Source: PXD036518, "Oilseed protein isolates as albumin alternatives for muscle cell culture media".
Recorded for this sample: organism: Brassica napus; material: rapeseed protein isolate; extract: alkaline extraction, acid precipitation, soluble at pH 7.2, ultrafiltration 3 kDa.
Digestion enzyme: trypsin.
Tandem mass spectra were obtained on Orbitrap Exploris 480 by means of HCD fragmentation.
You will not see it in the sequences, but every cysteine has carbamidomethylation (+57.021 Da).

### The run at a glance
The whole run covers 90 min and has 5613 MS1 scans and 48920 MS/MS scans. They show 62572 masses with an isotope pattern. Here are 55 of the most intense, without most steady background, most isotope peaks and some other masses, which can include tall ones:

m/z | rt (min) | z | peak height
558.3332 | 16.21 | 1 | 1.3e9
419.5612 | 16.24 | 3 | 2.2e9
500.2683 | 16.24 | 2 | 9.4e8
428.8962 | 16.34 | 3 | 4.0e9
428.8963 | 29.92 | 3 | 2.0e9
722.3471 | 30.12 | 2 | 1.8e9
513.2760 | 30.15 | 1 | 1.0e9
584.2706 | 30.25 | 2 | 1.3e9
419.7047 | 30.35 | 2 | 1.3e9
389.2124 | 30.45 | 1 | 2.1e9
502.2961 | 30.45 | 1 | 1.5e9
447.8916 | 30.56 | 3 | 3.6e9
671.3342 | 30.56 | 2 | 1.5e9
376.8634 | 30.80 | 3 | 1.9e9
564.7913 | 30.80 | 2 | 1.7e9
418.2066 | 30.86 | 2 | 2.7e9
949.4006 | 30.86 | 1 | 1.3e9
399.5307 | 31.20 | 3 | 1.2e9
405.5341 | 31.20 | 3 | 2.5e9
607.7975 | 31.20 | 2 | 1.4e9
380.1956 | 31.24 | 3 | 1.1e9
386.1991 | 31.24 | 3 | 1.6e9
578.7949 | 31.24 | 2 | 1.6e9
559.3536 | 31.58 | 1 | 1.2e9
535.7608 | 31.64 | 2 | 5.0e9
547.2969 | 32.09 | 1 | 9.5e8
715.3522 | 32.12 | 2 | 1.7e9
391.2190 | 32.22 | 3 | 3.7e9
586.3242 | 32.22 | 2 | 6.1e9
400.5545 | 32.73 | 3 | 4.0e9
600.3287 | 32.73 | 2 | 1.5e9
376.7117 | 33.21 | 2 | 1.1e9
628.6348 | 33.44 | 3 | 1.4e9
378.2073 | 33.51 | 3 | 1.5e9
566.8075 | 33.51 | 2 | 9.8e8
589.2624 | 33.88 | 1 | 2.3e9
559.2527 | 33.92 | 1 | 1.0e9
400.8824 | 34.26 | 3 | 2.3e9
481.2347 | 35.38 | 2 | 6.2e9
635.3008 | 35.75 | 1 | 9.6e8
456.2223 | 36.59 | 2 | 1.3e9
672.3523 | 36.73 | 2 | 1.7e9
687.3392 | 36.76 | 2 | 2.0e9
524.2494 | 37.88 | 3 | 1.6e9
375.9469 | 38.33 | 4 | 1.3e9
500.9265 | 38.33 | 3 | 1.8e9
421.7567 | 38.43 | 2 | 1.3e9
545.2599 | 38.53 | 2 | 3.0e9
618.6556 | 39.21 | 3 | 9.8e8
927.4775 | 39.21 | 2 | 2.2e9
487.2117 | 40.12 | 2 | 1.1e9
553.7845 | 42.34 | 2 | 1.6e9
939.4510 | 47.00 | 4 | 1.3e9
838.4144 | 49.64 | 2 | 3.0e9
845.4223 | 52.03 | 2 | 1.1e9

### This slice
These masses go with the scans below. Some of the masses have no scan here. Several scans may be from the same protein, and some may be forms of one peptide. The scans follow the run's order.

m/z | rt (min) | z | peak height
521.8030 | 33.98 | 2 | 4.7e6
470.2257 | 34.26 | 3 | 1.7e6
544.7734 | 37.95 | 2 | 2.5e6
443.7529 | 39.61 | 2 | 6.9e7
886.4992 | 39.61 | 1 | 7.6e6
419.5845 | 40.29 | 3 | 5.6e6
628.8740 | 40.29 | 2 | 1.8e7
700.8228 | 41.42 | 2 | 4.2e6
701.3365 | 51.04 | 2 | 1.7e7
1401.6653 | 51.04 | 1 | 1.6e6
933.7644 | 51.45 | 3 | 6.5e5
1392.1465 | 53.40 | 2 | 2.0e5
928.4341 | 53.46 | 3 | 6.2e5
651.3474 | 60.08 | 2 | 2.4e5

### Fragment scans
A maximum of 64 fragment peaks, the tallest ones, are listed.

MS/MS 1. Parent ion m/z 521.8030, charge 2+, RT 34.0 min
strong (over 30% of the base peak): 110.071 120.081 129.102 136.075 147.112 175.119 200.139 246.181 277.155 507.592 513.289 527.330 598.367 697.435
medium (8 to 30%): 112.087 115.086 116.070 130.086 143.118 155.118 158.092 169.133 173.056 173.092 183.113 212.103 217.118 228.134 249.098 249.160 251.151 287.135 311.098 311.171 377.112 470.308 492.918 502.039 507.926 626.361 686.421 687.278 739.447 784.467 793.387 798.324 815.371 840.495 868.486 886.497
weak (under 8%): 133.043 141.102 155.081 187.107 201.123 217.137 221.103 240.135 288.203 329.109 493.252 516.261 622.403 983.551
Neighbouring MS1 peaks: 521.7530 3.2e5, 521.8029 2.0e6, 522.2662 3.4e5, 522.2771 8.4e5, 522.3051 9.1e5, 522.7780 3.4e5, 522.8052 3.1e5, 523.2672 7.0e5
ID: RAEIVGLER
Estimated confidence: confident
Source protein: a variant or close relative of BnaAnng05720D protein (BnaAnng05720D, A0A078HPD4)
Fragment matches:
112.087 → immonium R-NH3
158.092 → y1-NH3
175.119 → y1
287.135 → y2-NH3
513.289 → precursor-NH3²⁺
598.367 → a6
626.361 → b6
686.421 → y6
739.447 → b7
840.495 → a8
868.486 → b8
886.497 → y8

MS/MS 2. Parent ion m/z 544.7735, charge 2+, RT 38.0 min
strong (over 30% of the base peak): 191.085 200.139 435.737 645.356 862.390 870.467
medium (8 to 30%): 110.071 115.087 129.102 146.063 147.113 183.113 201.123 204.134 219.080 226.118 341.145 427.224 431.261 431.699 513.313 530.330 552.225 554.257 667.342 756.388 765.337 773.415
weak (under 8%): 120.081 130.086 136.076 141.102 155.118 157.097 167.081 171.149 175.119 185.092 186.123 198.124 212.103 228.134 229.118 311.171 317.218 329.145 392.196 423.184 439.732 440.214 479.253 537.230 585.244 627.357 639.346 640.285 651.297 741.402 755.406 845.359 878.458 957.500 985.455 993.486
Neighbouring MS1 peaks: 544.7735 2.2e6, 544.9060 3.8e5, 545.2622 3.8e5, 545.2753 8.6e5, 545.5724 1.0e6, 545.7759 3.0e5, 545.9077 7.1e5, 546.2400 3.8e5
ID: MSPQDVNIGK
Estimated confidence: confident
Source protein: a variant or close relative of BnaAnng05720D protein (BnaAnng05720D, A0A078HPD4)
Fragment matches:
129.102 → y1-H2O
130.086 → y1-NH3
147.113 → y1
157.097 → SP-CO internal
167.081 → SP-H2O internal
185.092 → SP internal
186.123 → y2-H2O
191.085 → a2
198.124 → PQ-CO internal
200.139 → NI-CO internal
204.134 → y2
219.080 → b2
226.118 → PQ internal
228.134 → NI internal
317.218 → y3
329.145 → DVN internal
341.145 → PQD internal
427.224 → y8-NH3²⁺
431.261 → y4
435.737 → y8²⁺
440.214 → PQDV internal
479.253 → y9²⁺
530.330 → y5
554.257 → PQDVN internal
645.356 → y6
667.342 → PQDVNI internal
755.406 → y7-H2O
756.388 → y7-NH3
773.415 → y7
870.467 → y8
957.500 → y9

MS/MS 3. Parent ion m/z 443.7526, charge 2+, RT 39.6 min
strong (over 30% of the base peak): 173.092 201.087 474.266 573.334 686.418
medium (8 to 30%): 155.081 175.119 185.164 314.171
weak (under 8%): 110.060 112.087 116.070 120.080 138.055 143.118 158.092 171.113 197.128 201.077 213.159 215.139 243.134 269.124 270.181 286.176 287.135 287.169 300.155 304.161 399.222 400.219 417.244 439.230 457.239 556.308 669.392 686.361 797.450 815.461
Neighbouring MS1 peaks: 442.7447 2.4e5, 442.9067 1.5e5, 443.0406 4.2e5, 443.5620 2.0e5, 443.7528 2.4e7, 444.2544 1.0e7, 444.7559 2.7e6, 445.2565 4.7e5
ID: AEIVGLER
Estimated confidence: confident
Source protein: a variant or close relative of BnaAnng05720D protein (BnaAnng05720D, A0A078HPD4)
Fragment matches:
112.087 → immonium R-NH3
143.118 → GL-CO internal
158.092 → y1-NH3
171.113 → GL internal
173.092 → a2
175.119 → y1
185.164 → IV-CO internal
201.087 → b2
213.159 → IV internal
215.139 → EI-CO internal
243.134 → EI internal
270.181 → IVG internal
286.176 → a3
287.135 → y2-NH3
287.169 → y5²⁺
300.155 → GLE internal
304.161 → y2
314.171 → b3
399.222 → EIVG internal
400.219 → y3-NH3
417.244 → y3
457.239 → y4-NH3
474.266 → y4
556.308 → y5-NH3
573.334 → y5
669.392 → y6-NH3
686.418 → y6
797.450 → y7-H2O
815.461 → y7

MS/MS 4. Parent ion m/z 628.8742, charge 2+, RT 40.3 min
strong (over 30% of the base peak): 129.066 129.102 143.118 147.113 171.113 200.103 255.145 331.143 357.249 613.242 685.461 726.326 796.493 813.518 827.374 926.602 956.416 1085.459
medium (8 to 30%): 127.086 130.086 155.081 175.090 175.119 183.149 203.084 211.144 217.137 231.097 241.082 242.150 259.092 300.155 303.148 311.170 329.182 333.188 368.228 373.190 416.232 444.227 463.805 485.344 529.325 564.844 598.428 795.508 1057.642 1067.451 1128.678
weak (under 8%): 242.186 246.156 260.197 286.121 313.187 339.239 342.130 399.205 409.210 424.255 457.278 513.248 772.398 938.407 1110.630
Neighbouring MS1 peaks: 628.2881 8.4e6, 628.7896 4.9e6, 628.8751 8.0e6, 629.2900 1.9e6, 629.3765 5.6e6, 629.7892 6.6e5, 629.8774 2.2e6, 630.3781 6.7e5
ID: GAAMLQSLKPIK
Estimated confidence: confident
Source protein: BnaAnng05720D protein (BnaAnng05720D, A0A078HPD4)
Fragment matches:
129.066 → b2
129.102 → y1-H2O
130.086 → y1-NH3
147.113 → y1
175.090 → AM-CO internal
183.149 → PI-CO internal
200.103 → b3
203.084 → AM internal
211.144 → PI internal
242.150 → LQ internal
242.186 → y2-H2O
260.197 → y2
303.148 → a4
311.170 → LQS-H2O internal
329.182 → LQS internal
331.143 → b4
339.239 → y3-H2O
357.249 → y3
373.190 → MLQ internal
416.232 → a5
444.227 → b5
457.278 → QSLK internal
463.805 → y8²⁺
485.344 → y4
529.325 → y9²⁺
564.844 → y10²⁺
598.428 → y5
685.461 → y6
772.398 → b8
795.508 → y7-H2O
796.493 → y7-NH3
813.518 → y7
926.602 → y8
1057.642 → y9
1110.630 → b11
1128.678 → y10

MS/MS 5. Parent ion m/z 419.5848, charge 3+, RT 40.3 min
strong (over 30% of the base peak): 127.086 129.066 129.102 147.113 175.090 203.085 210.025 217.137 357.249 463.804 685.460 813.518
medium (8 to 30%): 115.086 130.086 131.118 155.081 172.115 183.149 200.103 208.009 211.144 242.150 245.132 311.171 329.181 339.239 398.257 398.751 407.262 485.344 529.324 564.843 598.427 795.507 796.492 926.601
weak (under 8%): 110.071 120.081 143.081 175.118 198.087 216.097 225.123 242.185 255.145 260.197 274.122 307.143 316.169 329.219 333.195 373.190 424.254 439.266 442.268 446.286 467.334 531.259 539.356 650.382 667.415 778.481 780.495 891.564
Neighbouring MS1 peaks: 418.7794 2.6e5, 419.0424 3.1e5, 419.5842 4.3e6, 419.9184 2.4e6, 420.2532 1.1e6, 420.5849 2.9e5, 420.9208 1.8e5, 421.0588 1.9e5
Same neutral mass as scan 4, at another charge and at about the same time. Shared peaks include scan 4's y4, y5, y6, y7, y8, y8²⁺, y9²⁺ and y10²⁺.
ID: GAAMLQSLKPIK
Estimated confidence: confident
Source protein: BnaAnng05720D protein (BnaAnng05720D, A0A078HPD4)
Fragment matches:
115.086 → AA-CO internal
129.066 → b2
129.102 → y1-H2O
130.086 → y1-NH3
143.081 → AA internal
147.113 → y1
175.090 → AM-CO internal
183.149 → PI-CO internal
198.087 → QS-H2O internal
200.103 → b3
203.085 → AM internal
211.144 → PI internal
216.097 → QS internal
217.137 → ML-CO internal
242.150 → LQ internal
242.185 → y2-H2O
245.132 → ML internal
260.197 → y2
274.122 → AAM internal
311.171 → LQS-H2O internal
316.169 → AML internal
329.181 → LQS internal
329.219 → SLK internal
339.239 → y3-H2O
357.249 → y3
373.190 → MLQ internal
398.257 → y7-H2O²⁺
398.751 → y7-NH3²⁺
407.262 → y7²⁺
442.268 → LQSL internal
463.804 → y8²⁺
467.334 → y4-H2O
485.344 → y4
529.324 → y9²⁺
564.843 → y10²⁺
598.427 → y5
685.460 → y6
795.507 → y7-H2O
796.492 → y7-NH3
813.518 → y7
926.601 → y8

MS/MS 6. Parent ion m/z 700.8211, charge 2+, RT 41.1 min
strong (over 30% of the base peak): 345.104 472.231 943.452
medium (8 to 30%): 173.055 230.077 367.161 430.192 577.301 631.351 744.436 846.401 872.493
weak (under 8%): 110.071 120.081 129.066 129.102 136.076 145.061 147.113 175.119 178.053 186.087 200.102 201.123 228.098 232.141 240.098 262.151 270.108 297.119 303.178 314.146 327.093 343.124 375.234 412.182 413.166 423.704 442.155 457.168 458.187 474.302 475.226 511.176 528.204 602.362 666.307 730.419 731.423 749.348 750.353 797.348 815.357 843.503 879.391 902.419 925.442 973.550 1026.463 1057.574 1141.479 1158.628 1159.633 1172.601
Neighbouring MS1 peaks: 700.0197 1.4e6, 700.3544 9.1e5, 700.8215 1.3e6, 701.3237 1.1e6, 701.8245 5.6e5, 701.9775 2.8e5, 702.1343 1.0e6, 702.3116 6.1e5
ID: DGGDIPPGDPTTMK
Estimated confidence: confident
Source protein: BnaAnng05720D protein (BnaAnng05720D, A0A078HPD4)
Fragment matches:
129.102 → y1-H2O
145.061 → a2
147.113 → y1
173.055 → b2
230.077 → b3
270.108 → PGD internal
327.093 → b4-H2O
345.104 → b4
367.161 → PPGD internal
423.704 → y8²⁺
430.192 → a5
458.187 → b5
472.231 → y9²⁺
577.301 → y5
749.348 → y7
846.401 → y8
925.442 → y9-H2O
943.452 → y9
Looks chimeric with: TGTDFEFQGENR (2+, m/z 700.81): y1 175.119, y4 475.226, y6 750.353, y7 879.391, y8 1026.463

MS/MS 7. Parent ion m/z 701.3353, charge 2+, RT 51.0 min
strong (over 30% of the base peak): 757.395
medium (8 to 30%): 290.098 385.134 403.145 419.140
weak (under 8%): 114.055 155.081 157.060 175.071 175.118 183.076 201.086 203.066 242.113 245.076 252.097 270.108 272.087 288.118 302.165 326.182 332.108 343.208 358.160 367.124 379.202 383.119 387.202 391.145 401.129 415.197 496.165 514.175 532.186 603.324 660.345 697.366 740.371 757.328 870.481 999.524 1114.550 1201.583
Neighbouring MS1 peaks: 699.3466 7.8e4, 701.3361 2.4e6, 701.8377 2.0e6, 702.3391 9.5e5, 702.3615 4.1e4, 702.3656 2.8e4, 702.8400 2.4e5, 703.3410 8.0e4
ID: (ac)-ASSDELPGPYPAR
Estimated confidence: confident
Source protein: BnaAnng05720D protein (BnaAnng05720D, A0A078HPD4)
Fragment matches:
114.055 → b1
155.081 → PG internal
157.060 → SS-H2O internal
175.071 → SS internal
175.118 → y1
183.076 → b2-H2O
201.086 → b2
203.066 → SD internal
245.076 → DE internal
270.108 → b3-H2O
272.087 → SSD-H2O internal
288.118 → b3
290.098 → SSD internal
326.182 → y3-NH3
332.108 → SDE internal
343.208 → y3
358.160 → DEL internal
379.202 → y7²⁺
385.134 → b4-H2O
403.145 → b4
415.197 → PGPY internal
419.140 → SSDE internal
514.175 → b5-H2O
532.186 → b5
603.324 → y5
660.345 → y6
740.371 → y7-NH3
757.395 → y7
870.481 → y8
999.524 → y9
1114.550 → y10
1201.583 → y11

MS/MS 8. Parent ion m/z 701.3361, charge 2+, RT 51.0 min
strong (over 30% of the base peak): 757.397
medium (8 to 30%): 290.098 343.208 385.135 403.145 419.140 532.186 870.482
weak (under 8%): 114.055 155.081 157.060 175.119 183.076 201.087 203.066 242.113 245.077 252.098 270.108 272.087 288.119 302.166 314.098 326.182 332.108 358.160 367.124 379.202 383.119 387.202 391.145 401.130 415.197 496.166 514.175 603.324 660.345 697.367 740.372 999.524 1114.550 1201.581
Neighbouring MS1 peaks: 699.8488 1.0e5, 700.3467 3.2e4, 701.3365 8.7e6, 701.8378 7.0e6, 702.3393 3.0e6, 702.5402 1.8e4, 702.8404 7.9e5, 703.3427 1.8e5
Same precursor as scan 7 and at about the same time. Shared peaks include that scan's y5, y6, y7, y7²⁺, y8, y9, y10 and y11.
ID: (ac)-ASSDELPGPYPAR
Estimated confidence: confident
Source protein: BnaAnng05720D protein (BnaAnng05720D, A0A078HPD4)
Fragment matches:
114.055 → b1
155.081 → PG internal
175.119 → y1
183.076 → b2-H2O
201.087 → b2
203.066 → SD internal
245.077 → DE internal
270.108 → b3-H2O
272.087 → SSD-H2O internal
288.119 → b3
290.098 → SSD internal
314.098 → SDE-H2O internal
326.182 → y3-NH3
332.108 → SDE internal
343.208 → y3
358.160 → DEL internal
379.202 → y7²⁺
385.135 → b4-H2O
403.145 → b4
415.197 → PGPY internal
419.140 → SSDE internal
514.175 → b5-H2O
532.186 → b5
603.324 → y5
660.345 → y6
740.372 → y7-NH3
757.397 → y7
870.482 → y8
999.524 → y9
1114.550 → y10
1201.581 → y11

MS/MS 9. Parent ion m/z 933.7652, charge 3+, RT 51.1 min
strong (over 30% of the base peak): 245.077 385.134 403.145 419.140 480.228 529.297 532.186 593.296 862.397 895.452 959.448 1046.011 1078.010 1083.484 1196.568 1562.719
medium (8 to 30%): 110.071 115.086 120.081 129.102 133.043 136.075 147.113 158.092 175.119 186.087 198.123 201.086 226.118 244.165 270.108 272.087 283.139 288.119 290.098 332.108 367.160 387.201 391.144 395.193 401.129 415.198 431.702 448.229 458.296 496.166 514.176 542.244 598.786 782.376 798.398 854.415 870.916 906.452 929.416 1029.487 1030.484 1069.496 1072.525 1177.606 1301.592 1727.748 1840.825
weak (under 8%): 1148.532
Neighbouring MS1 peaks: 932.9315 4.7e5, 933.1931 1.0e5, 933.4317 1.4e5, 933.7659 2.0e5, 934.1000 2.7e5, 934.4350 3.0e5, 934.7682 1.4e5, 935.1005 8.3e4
Compared with scan 8, this peptide measures about 1397.62 Da heavier. Recurring here: that scan's b2, b3, b4 and b5. Shifted by that mass, divided by the ion's charge: scan 8's y7²⁺ to 1078.010 (y21²⁺ here).
ID: (ac)-ASSDELPGPYPARDGGDIPPGDPTTM(ox)K
Estimated confidence: confident
Source protein: BnaAnng05720D protein (BnaAnng05720D, A0A078HPD4)
Fragment matches:
129.102 → y1-H2O
136.075 → immonium Y
147.113 → y1
201.086 → b2
245.077 → DE internal
270.108 → b3-H2O
272.087 → SSD-H2O internal
288.119 → b3
290.098 → SSD internal
332.108 → SDE internal
367.160 → PPGD internal
385.134 → b4-H2O
395.193 → y3
403.145 → b4
415.198 → PGPY internal
419.140 → SSDE internal
431.702 → y8²⁺
448.229 → y9-CH4SO²⁺
480.228 → y9²⁺
514.176 → b5-H2O
529.297 → y5-CH4SO
532.186 → b5
593.296 → y5
798.398 → y8-CH4SO
862.397 → y8
870.916 → y17²⁺
895.452 → y9-CH4SO
959.448 → y9
1029.487 → y20²⁺
1046.011 → y21-CH4SO²⁺
1069.496 → y21-NH3²⁺
1072.525 → y10
1078.010 → y21²⁺
1301.592 → y13
1727.748 → b17
1840.825 → b18

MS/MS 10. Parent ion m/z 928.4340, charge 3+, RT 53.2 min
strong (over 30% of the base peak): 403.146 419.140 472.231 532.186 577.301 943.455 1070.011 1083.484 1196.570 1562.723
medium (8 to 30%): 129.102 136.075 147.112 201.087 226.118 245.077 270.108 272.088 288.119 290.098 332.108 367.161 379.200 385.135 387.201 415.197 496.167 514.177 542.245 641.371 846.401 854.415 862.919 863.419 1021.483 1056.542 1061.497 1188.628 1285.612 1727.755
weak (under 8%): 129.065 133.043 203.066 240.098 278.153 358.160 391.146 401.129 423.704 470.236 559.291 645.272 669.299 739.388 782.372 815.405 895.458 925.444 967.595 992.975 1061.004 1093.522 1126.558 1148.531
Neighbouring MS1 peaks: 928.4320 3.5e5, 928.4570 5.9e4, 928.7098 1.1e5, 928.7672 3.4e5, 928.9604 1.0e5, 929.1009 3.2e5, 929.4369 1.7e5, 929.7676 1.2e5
Against scan 9, the neutral mass is about 15.99 Da lighter. The peaks in common include scan 9's b2, b3, b4, b5, b17 and y1. Moved by the same mass, divided by the ion's charge: that scan's y3 to 379.200, y5 to 577.301, y8 to 846.401, y8²⁺ to 423.704, y9 to 943.455.
ID: (ac)-ASSDELPGPYPARDGGDIPPGDPTTMK
Estimated confidence: confident
Source protein: BnaAnng05720D protein (BnaAnng05720D, A0A078HPD4)
Fragment matches:
129.102 → y1-H2O
136.075 → immonium Y
147.112 → y1
201.087 → b2
203.066 → SD internal
245.077 → DE internal
270.108 → b3-H2O
272.088 → SSD-H2O internal
278.153 → y2
288.119 → b3
290.098 → SSD internal
332.108 → SDE internal
358.160 → DEL internal
367.161 → PPGD internal
379.200 → y3
385.135 → b4-H2O
403.146 → b4
415.197 → PGPY internal
419.140 → SSDE internal
423.704 → y8²⁺
472.231 → y9²⁺
514.177 → b5-H2O
532.186 → b5
559.291 → y5-H2O
577.301 → y5
645.272 → b6
846.401 → y8
862.919 → y17²⁺
863.419 → y17²⁺ 13C
925.444 → y9-H2O
943.455 → y9
992.975 → y19²⁺
1021.483 → y20²⁺
1056.542 → y10
1061.004 → y21-H2O²⁺
1061.497 → y21-NH3²⁺
1070.011 → y21²⁺
1126.558 → y22²⁺
1285.612 → y13
1727.755 → b17

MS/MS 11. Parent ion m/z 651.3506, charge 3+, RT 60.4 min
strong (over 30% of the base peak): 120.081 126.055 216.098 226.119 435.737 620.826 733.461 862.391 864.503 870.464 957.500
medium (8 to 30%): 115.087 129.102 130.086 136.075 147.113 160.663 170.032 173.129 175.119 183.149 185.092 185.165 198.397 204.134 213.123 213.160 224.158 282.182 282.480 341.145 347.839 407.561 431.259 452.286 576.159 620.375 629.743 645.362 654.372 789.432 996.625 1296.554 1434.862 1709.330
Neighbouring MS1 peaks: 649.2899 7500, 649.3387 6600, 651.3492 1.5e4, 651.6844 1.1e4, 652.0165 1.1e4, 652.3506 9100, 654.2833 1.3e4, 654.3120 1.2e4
Against scan 2, this peptide measures about 863.50 Da heavier. Recurring here: that scan's y1, y2, y4, y6, y8, y8²⁺ and y9.
ID: LPLGAPALMMSPQDVNIGK
Estimated confidence: confident
Source protein: a variant or close relative of BnaAnng05720D protein (BnaAnng05720D, A0A078HPD4)
Fragment matches:
129.102 → y1-H2O
130.086 → y1-NH3
147.113 → y1
183.149 → a2
185.092 → SP internal
204.134 → y2
226.119 → PQ internal
282.182 → PAL internal
341.145 → PQD internal
431.259 → y4
435.737 → y8²⁺
452.286 → b5
620.375 → b7
645.362 → y6
733.461 → b8
864.503 → b9
870.464 → y8
957.500 → y9

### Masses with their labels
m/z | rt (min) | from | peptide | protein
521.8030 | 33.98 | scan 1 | RAEIVGLER | a variant or close relative of BnaAnng05720D protein (A0A078HPD4)
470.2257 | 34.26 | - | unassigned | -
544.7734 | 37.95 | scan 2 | MSPQDVNIGK | a variant or close relative of BnaAnng05720D protein (A0A078HPD4)
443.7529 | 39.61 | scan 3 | AEIVGLER | a variant or close relative of BnaAnng05720D protein (A0A078HPD4)
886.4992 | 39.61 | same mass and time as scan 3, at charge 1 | AEIVGLER | a variant or close relative of BnaAnng05720D protein (A0A078HPD4)
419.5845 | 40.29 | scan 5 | GAAMLQSLKPIK | BnaAnng05720D protein (A0A078HPD4)
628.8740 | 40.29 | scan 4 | GAAMLQSLKPIK | BnaAnng05720D protein (A0A078HPD4)
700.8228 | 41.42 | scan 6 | DGGDIPPGDPTTMK | BnaAnng05720D protein (A0A078HPD4)
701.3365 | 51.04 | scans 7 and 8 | (ac)-ASSDELPGPYPAR | BnaAnng05720D protein (A0A078HPD4)
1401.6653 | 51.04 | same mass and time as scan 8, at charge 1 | (ac)-ASSDELPGPYPAR | BnaAnng05720D protein (A0A078HPD4)
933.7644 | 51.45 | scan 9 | (ac)-ASSDELPGPYPARDGGDIPPGDPTTM(ox)K | BnaAnng05720D protein (A0A078HPD4)
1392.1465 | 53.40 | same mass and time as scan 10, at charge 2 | (ac)-ASSDELPGPYPARDGGDIPPGDPTTMK | BnaAnng05720D protein (A0A078HPD4)
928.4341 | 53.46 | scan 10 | (ac)-ASSDELPGPYPARDGGDIPPGDPTTMK | BnaAnng05720D protein (A0A078HPD4)
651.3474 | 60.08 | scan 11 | LPLGAPALMMSPQDVNIGK | a variant or close relative of BnaAnng05720D protein (A0A078HPD4)

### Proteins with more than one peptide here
- Scans 1, 2, 3, 4, 5, 6, 7, 8, 9, 10 and 11: 8 peptides of BnaAnng05720D protein (BnaAnng05720D, A0A078HPD4) or of its close relatives.